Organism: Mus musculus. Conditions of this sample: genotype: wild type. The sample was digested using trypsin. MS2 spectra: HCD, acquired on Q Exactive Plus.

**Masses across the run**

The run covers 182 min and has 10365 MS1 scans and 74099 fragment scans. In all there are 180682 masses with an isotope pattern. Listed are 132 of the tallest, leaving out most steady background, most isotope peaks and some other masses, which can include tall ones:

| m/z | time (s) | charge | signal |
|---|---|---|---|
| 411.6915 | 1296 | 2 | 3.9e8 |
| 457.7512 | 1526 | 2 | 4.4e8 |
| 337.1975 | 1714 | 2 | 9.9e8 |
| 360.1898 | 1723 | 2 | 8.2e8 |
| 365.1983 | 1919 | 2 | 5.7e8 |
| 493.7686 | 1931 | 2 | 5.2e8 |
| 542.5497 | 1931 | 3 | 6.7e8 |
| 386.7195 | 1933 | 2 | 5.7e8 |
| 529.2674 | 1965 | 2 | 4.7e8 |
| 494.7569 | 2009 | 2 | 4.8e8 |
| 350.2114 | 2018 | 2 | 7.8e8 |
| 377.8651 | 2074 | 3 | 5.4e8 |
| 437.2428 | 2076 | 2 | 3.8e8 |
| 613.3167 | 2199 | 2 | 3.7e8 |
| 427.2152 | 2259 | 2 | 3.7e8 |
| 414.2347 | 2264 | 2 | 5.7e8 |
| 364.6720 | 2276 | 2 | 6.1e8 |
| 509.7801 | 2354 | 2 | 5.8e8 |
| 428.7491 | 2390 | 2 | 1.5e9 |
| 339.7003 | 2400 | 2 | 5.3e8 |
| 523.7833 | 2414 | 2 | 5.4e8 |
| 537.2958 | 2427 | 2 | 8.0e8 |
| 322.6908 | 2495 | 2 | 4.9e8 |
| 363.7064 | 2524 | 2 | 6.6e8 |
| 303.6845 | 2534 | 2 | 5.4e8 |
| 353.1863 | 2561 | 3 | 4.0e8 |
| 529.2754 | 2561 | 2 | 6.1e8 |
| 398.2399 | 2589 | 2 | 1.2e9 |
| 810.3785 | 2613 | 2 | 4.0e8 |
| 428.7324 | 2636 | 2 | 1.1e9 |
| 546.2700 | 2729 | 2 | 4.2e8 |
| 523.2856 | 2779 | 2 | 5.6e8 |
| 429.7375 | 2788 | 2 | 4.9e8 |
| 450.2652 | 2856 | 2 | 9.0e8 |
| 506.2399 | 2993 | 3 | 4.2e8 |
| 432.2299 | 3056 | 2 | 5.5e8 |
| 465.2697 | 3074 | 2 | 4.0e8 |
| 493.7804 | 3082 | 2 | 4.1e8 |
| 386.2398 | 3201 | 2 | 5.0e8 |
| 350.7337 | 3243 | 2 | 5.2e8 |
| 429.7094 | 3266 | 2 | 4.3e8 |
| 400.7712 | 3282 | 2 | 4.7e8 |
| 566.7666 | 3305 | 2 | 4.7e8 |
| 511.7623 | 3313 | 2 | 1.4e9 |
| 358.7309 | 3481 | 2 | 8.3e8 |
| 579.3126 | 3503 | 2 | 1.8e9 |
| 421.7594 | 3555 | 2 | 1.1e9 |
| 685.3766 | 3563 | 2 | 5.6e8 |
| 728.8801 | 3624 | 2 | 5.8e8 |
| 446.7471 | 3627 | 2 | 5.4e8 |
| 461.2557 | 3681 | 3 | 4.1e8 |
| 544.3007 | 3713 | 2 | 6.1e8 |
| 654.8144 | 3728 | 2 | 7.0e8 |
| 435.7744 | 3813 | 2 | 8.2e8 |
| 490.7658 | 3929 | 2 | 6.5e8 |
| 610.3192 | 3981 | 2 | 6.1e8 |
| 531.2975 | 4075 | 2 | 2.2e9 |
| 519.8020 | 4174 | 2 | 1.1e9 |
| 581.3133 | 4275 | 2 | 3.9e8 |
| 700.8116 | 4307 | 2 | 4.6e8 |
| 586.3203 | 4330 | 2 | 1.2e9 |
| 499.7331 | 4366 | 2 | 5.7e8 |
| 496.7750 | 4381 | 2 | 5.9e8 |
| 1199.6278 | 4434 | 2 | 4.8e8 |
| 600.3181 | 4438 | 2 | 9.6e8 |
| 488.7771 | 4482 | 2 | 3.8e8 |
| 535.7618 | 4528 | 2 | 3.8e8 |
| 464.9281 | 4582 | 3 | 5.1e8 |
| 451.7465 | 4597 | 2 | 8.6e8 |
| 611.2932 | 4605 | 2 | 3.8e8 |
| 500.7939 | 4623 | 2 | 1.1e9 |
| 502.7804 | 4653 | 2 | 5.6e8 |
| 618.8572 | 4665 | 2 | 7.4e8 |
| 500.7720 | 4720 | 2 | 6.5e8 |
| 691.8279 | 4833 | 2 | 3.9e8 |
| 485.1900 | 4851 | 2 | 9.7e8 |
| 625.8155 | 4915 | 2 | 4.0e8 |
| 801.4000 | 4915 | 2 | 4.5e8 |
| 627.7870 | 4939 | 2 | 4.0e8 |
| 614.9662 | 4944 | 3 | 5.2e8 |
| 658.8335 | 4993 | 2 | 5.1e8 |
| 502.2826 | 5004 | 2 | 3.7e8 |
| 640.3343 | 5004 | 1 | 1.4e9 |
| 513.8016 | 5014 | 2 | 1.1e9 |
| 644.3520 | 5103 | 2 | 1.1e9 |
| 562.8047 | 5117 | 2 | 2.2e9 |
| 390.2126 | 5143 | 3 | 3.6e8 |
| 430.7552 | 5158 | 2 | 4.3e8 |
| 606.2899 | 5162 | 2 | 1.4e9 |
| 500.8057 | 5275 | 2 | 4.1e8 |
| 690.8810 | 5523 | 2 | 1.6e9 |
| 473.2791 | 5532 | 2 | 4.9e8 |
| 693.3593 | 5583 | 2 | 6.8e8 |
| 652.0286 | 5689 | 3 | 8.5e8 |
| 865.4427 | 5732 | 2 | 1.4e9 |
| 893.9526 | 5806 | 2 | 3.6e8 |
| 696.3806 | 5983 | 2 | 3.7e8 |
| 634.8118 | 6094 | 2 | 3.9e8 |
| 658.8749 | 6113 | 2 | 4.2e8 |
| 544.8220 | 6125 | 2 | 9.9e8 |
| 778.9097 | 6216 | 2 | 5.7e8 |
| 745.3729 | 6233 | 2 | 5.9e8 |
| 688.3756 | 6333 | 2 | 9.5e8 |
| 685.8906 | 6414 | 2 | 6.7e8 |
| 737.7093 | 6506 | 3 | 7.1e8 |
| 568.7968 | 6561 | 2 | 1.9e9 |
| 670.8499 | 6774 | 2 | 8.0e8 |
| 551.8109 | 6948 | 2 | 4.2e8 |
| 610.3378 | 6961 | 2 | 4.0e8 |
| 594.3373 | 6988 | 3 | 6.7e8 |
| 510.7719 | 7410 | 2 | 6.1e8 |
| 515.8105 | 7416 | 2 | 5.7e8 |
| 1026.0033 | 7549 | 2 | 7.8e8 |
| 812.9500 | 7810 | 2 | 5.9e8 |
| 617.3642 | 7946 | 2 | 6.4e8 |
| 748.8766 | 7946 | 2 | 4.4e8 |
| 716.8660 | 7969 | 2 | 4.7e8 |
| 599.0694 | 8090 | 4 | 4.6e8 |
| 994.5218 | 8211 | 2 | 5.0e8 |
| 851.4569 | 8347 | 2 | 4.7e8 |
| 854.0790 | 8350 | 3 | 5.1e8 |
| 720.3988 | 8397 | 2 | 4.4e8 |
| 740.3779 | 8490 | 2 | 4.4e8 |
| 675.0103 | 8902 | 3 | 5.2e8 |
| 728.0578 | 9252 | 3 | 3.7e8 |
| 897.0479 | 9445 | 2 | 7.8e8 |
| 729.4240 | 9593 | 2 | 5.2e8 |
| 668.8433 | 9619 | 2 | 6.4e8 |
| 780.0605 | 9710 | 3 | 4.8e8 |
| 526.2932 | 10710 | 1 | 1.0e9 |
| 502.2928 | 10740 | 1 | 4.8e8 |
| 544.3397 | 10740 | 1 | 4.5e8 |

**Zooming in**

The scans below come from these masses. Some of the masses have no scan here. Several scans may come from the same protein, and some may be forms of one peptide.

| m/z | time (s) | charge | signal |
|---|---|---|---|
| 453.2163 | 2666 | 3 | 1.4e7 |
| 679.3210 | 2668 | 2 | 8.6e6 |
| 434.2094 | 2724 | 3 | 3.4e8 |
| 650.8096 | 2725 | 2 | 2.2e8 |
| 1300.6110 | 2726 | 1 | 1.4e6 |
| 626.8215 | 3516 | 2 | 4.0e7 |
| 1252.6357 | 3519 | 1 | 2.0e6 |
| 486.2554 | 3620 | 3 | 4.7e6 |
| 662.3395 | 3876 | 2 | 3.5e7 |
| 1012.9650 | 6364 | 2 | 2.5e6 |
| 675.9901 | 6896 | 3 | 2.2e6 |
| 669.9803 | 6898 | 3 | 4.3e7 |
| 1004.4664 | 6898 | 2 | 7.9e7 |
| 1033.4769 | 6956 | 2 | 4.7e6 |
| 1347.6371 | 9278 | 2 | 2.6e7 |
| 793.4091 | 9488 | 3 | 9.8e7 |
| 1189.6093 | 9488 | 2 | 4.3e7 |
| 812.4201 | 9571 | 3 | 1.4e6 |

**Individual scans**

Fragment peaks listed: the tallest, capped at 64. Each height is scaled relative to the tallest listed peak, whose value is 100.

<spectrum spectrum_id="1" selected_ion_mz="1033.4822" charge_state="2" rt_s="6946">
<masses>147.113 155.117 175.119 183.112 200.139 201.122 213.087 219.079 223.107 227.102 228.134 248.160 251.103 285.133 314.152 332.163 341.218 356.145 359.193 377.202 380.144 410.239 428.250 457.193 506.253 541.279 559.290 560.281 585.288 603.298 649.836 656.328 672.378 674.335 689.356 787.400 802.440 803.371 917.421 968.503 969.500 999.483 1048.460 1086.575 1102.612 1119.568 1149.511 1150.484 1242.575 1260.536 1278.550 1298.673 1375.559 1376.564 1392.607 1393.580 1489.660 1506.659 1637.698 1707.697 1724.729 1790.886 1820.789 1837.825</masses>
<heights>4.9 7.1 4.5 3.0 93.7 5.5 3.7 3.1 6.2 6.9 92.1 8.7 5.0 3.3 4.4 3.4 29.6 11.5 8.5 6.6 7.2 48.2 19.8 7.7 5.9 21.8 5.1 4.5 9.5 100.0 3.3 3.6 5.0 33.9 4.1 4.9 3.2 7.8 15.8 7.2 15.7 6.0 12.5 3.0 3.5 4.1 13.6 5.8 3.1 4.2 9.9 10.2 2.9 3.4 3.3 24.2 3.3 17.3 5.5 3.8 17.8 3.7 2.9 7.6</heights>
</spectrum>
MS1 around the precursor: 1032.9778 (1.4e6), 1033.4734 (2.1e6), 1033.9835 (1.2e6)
Peptide matches:
#1 (+43.01)-AVISM(+15.99)LNETMNEAPEETK - more likely than not, 80%
Source protein: Excitatory amino acid transporter 2 (Slc1a2, P43006), if the peptide is right
Annotated peaks:
147.113 y1
248.160 y2
356.145 int(PEE)
359.193 y3-H2O
377.202 y3
457.193 int(PEET)
585.288 y5-H2O
603.298 y5
656.328 y6-H2O
674.335 y6
803.371 y7
1048.460 y9
1260.536 y11-H2O
1278.550 y11
1392.607 b12

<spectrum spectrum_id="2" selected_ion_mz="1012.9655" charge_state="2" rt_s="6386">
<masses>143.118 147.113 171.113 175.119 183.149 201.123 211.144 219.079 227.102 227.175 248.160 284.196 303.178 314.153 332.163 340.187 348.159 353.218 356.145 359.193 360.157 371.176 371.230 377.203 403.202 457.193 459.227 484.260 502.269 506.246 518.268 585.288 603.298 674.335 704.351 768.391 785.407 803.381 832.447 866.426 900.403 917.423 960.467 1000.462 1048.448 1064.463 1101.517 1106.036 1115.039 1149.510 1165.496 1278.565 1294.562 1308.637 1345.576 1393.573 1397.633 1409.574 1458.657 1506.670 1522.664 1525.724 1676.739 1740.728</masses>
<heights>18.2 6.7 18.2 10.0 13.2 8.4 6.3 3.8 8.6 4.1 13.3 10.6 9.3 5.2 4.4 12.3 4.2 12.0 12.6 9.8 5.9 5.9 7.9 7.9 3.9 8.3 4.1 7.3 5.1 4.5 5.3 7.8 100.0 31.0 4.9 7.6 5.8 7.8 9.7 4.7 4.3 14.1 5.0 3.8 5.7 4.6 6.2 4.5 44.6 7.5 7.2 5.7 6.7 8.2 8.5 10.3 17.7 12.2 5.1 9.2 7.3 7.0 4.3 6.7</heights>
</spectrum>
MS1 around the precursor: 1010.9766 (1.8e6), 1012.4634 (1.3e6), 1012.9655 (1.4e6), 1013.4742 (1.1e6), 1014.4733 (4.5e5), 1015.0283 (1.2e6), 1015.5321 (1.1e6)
Peptide matches:
#1 AVISMLN(+0.98)ETM(+15.99)NEAPEETK selected as M+1 - highly likely, 90%
Source protein: Excitatory amino acid transporter 2 (Slc1a2, P43006)
Annotated peaks:
143.118 a2
147.113 y1
171.113 b2
201.123 int(IS)
219.079 int(SM)
227.102 int(PE)
248.160 y2
284.196 b3
314.153 int(ISM-H2O)
332.163 int(ISM)
353.218 b4-H2O
356.145 int(PEE)
359.193 y3-H2O
360.157 int(MLN(+0.98))
371.230 b4
377.203 y3
457.193 int(PEET)
484.260 b5-H2O
502.269 b5
506.246 y4
585.288 y5-H2O
603.298 y5
674.335 y6
803.381 y7
900.403 y8-NH3
917.423 y8
960.467 b9
1000.462 y9-CH4SO
1064.463 y9
1165.496 y10
1294.562 y11
1345.576 y12-CH4SO
1409.574 y12
1458.657 y13-CH4SO
1522.664 y13
1676.739 y15-CH4SO
1740.728 y15

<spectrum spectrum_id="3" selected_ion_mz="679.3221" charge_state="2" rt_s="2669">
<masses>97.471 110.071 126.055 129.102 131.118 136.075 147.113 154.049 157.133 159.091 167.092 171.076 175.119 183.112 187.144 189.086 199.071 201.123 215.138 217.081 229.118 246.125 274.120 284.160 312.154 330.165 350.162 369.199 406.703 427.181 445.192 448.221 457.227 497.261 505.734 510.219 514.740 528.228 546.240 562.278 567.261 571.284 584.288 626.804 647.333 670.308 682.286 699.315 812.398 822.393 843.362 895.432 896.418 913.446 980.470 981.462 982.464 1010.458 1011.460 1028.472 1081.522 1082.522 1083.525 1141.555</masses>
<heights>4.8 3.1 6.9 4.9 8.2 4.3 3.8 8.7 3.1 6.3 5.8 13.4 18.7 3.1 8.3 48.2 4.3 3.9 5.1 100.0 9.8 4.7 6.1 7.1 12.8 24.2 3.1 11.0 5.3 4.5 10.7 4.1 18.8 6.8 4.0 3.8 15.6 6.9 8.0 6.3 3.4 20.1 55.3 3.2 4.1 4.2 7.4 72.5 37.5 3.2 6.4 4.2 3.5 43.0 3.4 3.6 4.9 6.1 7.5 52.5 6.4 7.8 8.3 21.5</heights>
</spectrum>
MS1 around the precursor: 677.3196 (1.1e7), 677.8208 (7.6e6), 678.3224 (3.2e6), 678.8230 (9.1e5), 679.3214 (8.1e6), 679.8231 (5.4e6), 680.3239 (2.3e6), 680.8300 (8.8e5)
Peptide matches:
#1 SELDTIDSQH(+57.02)R - highly likely, 90%
Source protein: Excitatory amino acid transporter 2 (Slc1a2, P43006)
Annotated peaks:
110.071 Imm-H
175.119 y1
187.144 int(TI-CO)
189.086 a2
199.071 b2-H2O
201.123 int(LD-CO)
215.138 int(TI)
217.081 b2
229.118 int(LD)
312.154 b3-H2O
330.165 b3
350.162 y5^2
369.199 y2
406.703 y6^2
427.181 b4-H2O
445.192 b4
448.221 y7-H2O^2
457.227 y7^2
497.261 y3
505.734 y8-H2O^2
514.740 y8^2
528.228 b5-H2O
546.240 b5
562.278 y9-H2O^2
567.261 y4-NH3
571.284 y9^2
584.288 y4
626.804 y10-H2O^2
670.308 parent-H2O^2
682.286 y5-NH3
699.315 y5
812.398 y6
895.432 y7-H2O
896.418 y7-NH3
913.446 y7
1010.458 y8-H2O
1011.460 y8-H2O M+1
1028.472 y8
1141.555 y9

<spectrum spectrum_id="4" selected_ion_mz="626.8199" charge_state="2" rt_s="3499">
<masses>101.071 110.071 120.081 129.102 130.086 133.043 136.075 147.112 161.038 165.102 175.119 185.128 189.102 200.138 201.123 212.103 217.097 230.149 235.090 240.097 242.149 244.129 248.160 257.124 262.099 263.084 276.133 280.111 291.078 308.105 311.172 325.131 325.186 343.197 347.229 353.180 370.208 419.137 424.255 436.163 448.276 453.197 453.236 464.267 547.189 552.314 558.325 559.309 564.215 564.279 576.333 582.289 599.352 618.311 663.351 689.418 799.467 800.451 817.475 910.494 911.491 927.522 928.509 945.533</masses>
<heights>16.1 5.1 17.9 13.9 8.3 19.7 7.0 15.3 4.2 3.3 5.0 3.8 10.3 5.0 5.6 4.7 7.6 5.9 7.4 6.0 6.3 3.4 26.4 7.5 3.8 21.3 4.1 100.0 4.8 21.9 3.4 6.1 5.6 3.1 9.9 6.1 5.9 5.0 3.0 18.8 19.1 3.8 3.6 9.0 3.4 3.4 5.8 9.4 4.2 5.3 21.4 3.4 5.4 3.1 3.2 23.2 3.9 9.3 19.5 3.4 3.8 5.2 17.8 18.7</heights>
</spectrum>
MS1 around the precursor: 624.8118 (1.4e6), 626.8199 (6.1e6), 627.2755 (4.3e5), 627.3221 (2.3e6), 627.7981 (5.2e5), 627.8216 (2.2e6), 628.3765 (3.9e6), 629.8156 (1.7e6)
Peptide matches:
#1 C(+57.02)FQQIQTVTK - almost certain, 99%
Source protein: Excitatory amino acid transporter 2 (Slc1a2, P43006)
Annotated peaks:
101.071 Imm-Q
120.081 Imm-F
129.102 y1-H2O
130.086 y1-NH3
133.043 a1
147.112 y1
201.123 int(TV)
230.149 y2-H2O
242.149 int(QI)
248.160 y2
257.124 int(QQ)
276.133 int(FQ)
280.111 a2
308.105 b2
325.186 int(IQT-H2O)
343.197 int(IQT)
347.229 y3
370.208 int(QQI)
419.137 b3-NH3
436.163 b3
448.276 y4
464.267 y8-H2O^2
547.189 b4-NH3
558.325 y5-H2O
559.309 y5-NH3
576.333 y5
618.311 parent-NH3^2
689.418 y6
799.467 y7-H2O
800.451 y7-NH3
817.475 y7
927.522 y8-H2O
928.509 y8-NH3
945.533 y8

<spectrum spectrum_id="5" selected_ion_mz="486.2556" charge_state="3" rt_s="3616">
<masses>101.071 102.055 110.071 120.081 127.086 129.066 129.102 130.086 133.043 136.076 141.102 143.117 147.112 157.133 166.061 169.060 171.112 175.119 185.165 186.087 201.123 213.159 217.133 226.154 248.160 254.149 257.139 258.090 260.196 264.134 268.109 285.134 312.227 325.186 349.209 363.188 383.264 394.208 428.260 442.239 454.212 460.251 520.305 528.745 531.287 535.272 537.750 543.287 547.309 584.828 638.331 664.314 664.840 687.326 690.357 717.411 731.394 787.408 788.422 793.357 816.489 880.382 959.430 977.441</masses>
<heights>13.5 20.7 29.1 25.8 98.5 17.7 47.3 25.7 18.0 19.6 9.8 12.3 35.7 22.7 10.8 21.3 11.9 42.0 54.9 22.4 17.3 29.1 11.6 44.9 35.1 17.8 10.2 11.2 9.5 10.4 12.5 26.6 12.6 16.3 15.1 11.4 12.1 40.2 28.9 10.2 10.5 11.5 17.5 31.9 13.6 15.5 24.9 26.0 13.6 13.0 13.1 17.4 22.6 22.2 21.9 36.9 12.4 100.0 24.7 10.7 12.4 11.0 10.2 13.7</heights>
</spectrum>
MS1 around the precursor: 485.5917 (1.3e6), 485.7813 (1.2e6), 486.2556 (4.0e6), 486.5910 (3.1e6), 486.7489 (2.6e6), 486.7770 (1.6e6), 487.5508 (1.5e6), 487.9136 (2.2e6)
Peptide matches:
#1 VLVAPPSEEAN(+0.98)TTK - highly likely, 95%
Source protein: Excitatory amino acid transporter 2 (Slc1a2, P43006)
Annotated peaks:
102.055 Imm-E
129.102 y1-H2O
130.086 y1-NH3
147.112 y1
185.165 a2
213.159 b2
248.160 y2
312.227 b3
349.209 y3
383.264 b4
528.745 y10-H2O^2
535.272 y5
537.750 y10^2
664.314 y6
793.357 y7
880.382 y8
959.430 y9-H2O
977.441 y9

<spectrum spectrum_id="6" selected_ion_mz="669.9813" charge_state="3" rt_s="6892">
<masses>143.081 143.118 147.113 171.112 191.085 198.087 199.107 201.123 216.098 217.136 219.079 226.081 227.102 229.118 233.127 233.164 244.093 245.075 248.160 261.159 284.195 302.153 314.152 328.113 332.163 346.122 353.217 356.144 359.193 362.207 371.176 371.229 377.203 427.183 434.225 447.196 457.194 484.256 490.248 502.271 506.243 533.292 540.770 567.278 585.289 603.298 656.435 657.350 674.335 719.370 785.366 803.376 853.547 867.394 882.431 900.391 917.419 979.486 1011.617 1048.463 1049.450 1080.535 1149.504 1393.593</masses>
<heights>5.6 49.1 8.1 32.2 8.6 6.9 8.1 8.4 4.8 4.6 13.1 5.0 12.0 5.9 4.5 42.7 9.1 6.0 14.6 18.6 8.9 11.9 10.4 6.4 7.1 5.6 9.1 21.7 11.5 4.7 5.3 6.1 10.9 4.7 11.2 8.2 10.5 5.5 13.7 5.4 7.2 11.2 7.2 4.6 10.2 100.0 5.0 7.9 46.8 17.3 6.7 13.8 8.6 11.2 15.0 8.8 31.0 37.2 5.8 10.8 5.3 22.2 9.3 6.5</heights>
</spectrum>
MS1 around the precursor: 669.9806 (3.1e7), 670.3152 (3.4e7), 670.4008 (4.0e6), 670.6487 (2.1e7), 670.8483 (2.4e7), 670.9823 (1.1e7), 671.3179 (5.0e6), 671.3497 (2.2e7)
Peptide matches:
#1 AVISMLN(+0.98)ETMNEAPEETK - highly likely, 90%
#2 AVISMLNETMNEAPEETK selected as M+1 - less likely, 5%
Source protein: Excitatory amino acid transporter 2 (Slc1a2, P43006)
Annotated peaks (top candidate):
143.118 a2
147.113 y1
171.112 b2
191.085 int(SM-CO)
199.107 int(PE-CO)
201.123 int(IS)
216.098 int(NE-CO)
219.079 int(SM)
226.081 int(NE-H2O)
227.102 int(PE)
229.118 int(LN(+0.98))
244.093 int(NE)
245.075 int(N(+0.98)E)
248.160 y2
284.195 b3
302.153 y5^2
314.152 int(ISM-H2O)
328.113 int(N(+0.98)ET-H2O)
332.163 int(ISM)
346.122 int(N(+0.98)ET)
353.217 b4-H2O
356.144 int(PEE)
359.193 y3-H2O
371.229 b4
377.203 y3
427.183 int(EAPE)
457.194 int(PEET)
484.256 b5-H2O
502.271 b5
506.243 y4
585.289 y5-H2O
603.298 y5
674.335 y6
785.366 y7-H2O
803.376 y7
900.391 y8-NH3
917.419 y8
1048.463 y9
1149.504 y10

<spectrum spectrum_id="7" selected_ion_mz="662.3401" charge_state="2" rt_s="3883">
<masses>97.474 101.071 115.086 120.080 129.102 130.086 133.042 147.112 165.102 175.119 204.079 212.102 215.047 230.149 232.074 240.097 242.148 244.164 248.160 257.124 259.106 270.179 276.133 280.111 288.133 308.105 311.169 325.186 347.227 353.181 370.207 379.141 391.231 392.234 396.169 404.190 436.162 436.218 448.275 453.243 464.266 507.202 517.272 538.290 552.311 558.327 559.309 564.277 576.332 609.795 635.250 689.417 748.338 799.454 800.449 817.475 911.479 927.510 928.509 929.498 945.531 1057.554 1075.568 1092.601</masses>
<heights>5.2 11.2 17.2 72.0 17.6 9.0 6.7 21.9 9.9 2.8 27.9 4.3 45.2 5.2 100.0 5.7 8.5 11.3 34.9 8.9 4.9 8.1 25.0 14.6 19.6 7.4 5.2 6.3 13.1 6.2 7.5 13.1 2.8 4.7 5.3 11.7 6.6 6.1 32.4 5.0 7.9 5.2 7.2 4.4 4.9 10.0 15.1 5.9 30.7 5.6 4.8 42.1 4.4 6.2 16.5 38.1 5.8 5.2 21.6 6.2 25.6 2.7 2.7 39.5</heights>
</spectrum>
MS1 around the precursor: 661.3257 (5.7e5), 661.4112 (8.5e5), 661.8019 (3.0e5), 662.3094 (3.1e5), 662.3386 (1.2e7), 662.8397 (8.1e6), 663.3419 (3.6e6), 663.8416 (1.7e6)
Relative to scan 4, the neutral mass is about 71.04 Da heavier. Shared peaks include that scan's y1, y2, y3, y4, y5, y6, y7 and y8. Shifted by that mass: scan 4's b2 to 379.141 (b3 here), b3 to 507.202 (b4 here).
Peptide matches:
#1 AC(+57.02)FQQIQTVTK - almost certain, 99%
Source protein: Excitatory amino acid transporter 2 (Slc1a2, P43006)
Annotated peaks:
101.071 Imm-Q
120.080 Imm-F
129.102 y1-H2O
130.086 y1-NH3
133.042 Imm-C(cam)
147.112 y1
204.079 a2
230.149 y2-H2O
232.074 b2
242.148 int(QI)
248.160 y2
257.124 int(QQ)
276.133 int(FQ)
280.111 int(C(+57.02)F-CO)
308.105 int(C(+57.02)F)
347.227 y3
370.207 int(QQI)
379.141 b3
404.190 int(FQQ)
436.162 int(C(+57.02)FQ)
448.275 y4
464.266 y8-H2O^2
507.202 b4
517.272 int(FQQI)
538.290 y9-NH3^2
558.327 y5-H2O
559.309 y5-NH3
576.332 y5
689.417 y6
748.338 b6
800.449 y7-NH3
817.475 y7
928.509 y8-NH3
945.531 y8
1075.568 y9-NH3
1092.601 y9

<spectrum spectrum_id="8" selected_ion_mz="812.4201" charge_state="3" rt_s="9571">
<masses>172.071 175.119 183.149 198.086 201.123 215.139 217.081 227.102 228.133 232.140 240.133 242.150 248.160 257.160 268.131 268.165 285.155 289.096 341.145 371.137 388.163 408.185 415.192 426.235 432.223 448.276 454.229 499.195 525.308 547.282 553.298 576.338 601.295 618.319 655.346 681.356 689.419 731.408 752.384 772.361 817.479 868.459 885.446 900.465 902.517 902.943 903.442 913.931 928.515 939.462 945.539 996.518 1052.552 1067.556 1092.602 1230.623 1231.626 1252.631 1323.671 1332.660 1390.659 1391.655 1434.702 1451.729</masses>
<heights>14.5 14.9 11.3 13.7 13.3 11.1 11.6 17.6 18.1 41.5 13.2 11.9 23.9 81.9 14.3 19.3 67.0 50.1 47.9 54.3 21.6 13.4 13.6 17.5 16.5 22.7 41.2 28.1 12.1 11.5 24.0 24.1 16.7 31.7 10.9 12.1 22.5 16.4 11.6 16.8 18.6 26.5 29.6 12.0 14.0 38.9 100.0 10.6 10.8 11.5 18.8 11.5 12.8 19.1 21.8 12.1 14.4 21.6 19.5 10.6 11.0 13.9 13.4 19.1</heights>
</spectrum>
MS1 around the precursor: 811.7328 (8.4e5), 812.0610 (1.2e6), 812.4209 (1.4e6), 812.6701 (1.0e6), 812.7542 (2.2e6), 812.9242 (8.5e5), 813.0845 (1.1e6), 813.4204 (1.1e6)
Relative to scan 7, the neutral mass is about 1111.57 Da heavier. Shared peaks include that scan's y2, y4, y5, y6, y7, y8 and y9.
Peptide matches:
#1 (+57.02)-NLFPENLVQAC(+57.02)FQQIQTVTK - highly likely, 90%
Source protein: Excitatory amino acid transporter 2 (Slc1a2, P43006)
Annotated peaks:
172.071 b1
248.160 y2
257.160 a2
268.131 b2-NH3
285.155 b2
341.145 int(PEN)
432.223 b3
448.276 y4
454.229 int(PENL)
553.298 int(PENLV)
576.338 y5
681.356 int(PENLVQ)
689.419 y6
772.361 b6
817.479 y7
885.446 b7
928.515 y8-NH3
945.539 y8
1092.602 y9
1252.631 y10
1323.671 y11
1434.702 y12-NH3
1451.729 y12

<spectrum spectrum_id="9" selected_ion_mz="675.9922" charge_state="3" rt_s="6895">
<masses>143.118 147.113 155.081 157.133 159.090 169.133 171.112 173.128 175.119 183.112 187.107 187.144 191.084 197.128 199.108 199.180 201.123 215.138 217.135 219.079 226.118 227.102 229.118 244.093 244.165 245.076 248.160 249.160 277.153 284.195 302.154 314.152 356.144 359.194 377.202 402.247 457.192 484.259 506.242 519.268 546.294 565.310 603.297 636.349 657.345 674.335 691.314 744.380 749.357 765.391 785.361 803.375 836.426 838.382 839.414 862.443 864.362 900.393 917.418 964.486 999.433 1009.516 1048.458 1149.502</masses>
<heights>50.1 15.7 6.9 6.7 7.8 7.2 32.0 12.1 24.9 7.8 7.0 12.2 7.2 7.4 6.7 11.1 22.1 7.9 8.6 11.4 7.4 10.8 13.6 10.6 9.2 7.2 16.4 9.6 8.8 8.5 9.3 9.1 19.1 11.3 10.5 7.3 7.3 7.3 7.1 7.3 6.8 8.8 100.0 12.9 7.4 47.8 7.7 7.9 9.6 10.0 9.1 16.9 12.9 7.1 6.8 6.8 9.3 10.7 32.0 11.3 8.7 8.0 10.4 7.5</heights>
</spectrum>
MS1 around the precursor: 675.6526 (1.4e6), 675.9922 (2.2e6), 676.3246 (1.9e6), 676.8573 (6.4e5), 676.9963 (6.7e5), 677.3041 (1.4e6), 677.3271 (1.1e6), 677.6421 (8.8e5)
Peptide matches:
#1 AVISM(+15.99)LNETMNEAPEETK selected as M+3 - more likely than not, 80%
#2 AVISMLNETM(+15.99)NEAPEETK selected as M+3 - less likely, 5%
Source protein: Excitatory amino acid transporter 2 (Slc1a2, P43006)
Annotated peaks (top candidate):
143.118 a2
147.113 y1
171.112 b2
173.128 int(IS-CO)
183.112 int(IS-H2O)
199.108 int(PE-CO)
201.123 int(IS)
227.102 int(PE)
244.093 int(NE)
248.160 y2
284.195 b3
302.154 y5^2
356.144 int(PEE)
359.194 y3-H2O
377.202 y3
457.192 int(PEET)
506.242 y4
603.297 y5
674.335 y6
785.361 y7-H2O
803.375 y7
900.393 y8-NH3
917.418 y8
1048.458 y9
1149.502 y10

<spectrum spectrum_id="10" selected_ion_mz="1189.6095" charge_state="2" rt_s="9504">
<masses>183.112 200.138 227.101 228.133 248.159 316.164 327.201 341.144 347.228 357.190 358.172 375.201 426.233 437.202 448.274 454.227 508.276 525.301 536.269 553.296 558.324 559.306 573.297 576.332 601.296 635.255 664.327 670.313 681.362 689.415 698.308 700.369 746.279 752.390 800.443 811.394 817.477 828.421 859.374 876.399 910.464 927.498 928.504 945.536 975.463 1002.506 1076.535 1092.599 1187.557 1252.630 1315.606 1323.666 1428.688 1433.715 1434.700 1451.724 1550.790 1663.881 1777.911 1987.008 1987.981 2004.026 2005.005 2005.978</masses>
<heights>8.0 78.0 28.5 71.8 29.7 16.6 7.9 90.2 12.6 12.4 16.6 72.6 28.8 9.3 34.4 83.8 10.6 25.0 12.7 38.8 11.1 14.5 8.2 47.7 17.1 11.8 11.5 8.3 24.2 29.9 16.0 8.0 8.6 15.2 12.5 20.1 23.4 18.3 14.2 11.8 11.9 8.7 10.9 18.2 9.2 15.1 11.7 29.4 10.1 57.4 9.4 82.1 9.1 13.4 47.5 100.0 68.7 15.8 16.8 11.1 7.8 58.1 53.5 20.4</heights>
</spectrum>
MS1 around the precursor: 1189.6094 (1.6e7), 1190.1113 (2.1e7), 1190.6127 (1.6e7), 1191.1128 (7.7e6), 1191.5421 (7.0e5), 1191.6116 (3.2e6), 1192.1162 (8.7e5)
Relative to scan 8, the neutral mass is about 57.03 Da lighter. Shared peaks include scan 8's y5, y6, y7, y8, y9, y10, y11 and y12. Moved by the same mass: that scan's b7 to 828.421.
Peptide matches:
#1 NLFPENLVQAC(+57.02)FQQIQTVTK - almost certain, 99%
Source protein: Excitatory amino acid transporter 2 (Slc1a2, P43006)
Annotated peaks:
200.138 a2
227.101 int(PE)
228.133 b2
248.159 y2
327.201 int(NLV)
341.144 int(PEN)
347.228 y3
357.190 b3-H2O
358.172 b3-NH3
375.201 b3
448.274 y4
454.227 int(PENL)
553.296 int(PENLV)
558.324 y5-H2O
559.306 y5-NH3
573.297 a5
576.332 y5
601.296 b5
689.415 y6
698.308 b6-NH3
800.443 y7-NH3
811.394 b7-NH3
817.477 y7
828.421 b7
910.464 b8-NH3
927.498 b8
928.504 y8-NH3
945.536 y8
1002.506 y17^2
1092.599 y9
1252.630 y10
1323.666 y11
1434.700 y12-NH3
1451.724 y12
1550.790 y13
1663.881 y14
1777.911 y15
2004.026 y17

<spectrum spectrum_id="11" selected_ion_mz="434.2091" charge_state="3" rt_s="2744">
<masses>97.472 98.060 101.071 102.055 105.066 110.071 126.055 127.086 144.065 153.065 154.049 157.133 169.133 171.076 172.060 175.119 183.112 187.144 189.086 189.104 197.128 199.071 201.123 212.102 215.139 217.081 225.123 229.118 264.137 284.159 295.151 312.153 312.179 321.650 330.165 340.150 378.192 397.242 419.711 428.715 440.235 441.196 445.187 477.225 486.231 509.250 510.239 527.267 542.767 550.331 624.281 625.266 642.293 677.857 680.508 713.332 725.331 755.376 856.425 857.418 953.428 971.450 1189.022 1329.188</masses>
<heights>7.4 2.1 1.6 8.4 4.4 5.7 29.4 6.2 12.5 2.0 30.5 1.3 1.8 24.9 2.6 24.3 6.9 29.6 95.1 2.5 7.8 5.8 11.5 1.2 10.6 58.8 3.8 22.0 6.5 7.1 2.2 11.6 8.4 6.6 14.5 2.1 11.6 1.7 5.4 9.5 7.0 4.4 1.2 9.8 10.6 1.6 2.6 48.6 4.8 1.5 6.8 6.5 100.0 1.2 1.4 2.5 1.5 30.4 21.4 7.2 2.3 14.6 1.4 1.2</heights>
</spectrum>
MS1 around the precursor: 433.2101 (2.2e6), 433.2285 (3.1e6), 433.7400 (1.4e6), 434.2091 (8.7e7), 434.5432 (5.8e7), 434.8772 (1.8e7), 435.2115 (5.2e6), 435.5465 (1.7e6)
Against scan 3, the neutral mass is about 57.02 Da lighter. The peaks in common include scan 3's b2, b3, b4 and y1. Shifted by that mass, divided by the ion's charge: that scan's y2 to 312.179, y3 to 440.235, y4 to 527.267, y5 to 642.293, y5^2 to 321.650.
Peptide matches:
#1 SELDTIDSQHR - almost certain, 99%
Source protein: Excitatory amino acid transporter 2 (Slc1a2, P43006)
Annotated peaks:
101.071 Imm-Q
102.055 Imm-E
110.071 Imm-H
175.119 y1
187.144 int(TI-CO)
189.086 a2
197.128 int(TI-H2O)
199.071 b2-H2O
201.123 int(LD-CO)
215.139 int(TI)
217.081 b2
229.118 int(LD)
264.137 y4^2
295.151 y2-NH3
312.153 b3-H2O
312.179 y2
321.650 y5^2
330.165 b3
378.192 y6^2
419.711 y7-H2O^2
428.715 y7^2
440.235 y3
445.187 b4
477.225 y8-H2O^2
486.231 y8^2
510.239 y4-NH3
527.267 y4
542.767 y9^2
624.281 y5-H2O
625.266 y5-NH3
642.293 y5
755.376 y6
856.425 y7
971.450 y8

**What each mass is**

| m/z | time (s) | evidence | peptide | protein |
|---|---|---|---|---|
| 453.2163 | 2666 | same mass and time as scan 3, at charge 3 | SELDTIDSQH(+57.02)R | Slc1a2 |
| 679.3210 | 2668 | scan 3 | SELDTIDSQH(+57.02)R | Slc1a2 |
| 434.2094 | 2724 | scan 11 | SELDTIDSQHR | Slc1a2 |
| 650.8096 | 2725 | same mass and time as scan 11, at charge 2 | SELDTIDSQHR | Slc1a2 |
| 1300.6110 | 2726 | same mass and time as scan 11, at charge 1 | SELDTIDSQHR | Slc1a2 |
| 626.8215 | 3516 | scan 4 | C(+57.02)FQQIQTVTK | Slc1a2 |
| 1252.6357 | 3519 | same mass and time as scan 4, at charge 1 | C(+57.02)FQQIQTVTK | Slc1a2 |
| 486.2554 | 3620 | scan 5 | VLVAPPSEEAN(+0.98)TTK | Slc1a2 |
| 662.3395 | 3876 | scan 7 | AC(+57.02)FQQIQTVTK | Slc1a2 |
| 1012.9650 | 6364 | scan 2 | AVISMLN(+0.98)ETM(+15.99)NEAPEETK selected as M+1 | Slc1a2 |
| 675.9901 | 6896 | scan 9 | AVISM(+15.99)LNETMNEAPEETK selected as M+3 (site uncertain) | Slc1a2 |
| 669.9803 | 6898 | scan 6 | AVISMLN(+0.98)ETMNEAPEETK | Slc1a2 |
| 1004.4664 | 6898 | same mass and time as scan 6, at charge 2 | AVISMLN(+0.98)ETMNEAPEETK | Slc1a2 |
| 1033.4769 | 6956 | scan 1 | (+43.01)-AVISM(+15.99)LNETMNEAPEETK (uncertain) | Slc1a2, if the peptide is right |
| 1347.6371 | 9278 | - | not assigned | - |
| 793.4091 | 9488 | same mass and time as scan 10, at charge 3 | NLFPENLVQAC(+57.02)FQQIQTVTK | Slc1a2 |
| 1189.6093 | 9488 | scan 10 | NLFPENLVQAC(+57.02)FQQIQTVTK | Slc1a2 |
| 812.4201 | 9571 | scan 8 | (+57.02)-NLFPENLVQAC(+57.02)FQQIQTVTK | Slc1a2 |

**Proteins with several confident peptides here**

- Scans 2, 3, 4, 5, 6, 7, 8, 9, 10 and 11: 6 peptides of Excitatory amino acid transporter 2 (Slc1a2, P43006). These scans cover residues 174-193, 195-226 and 498-508 of its 572 residues. Scan 1 may belong here too.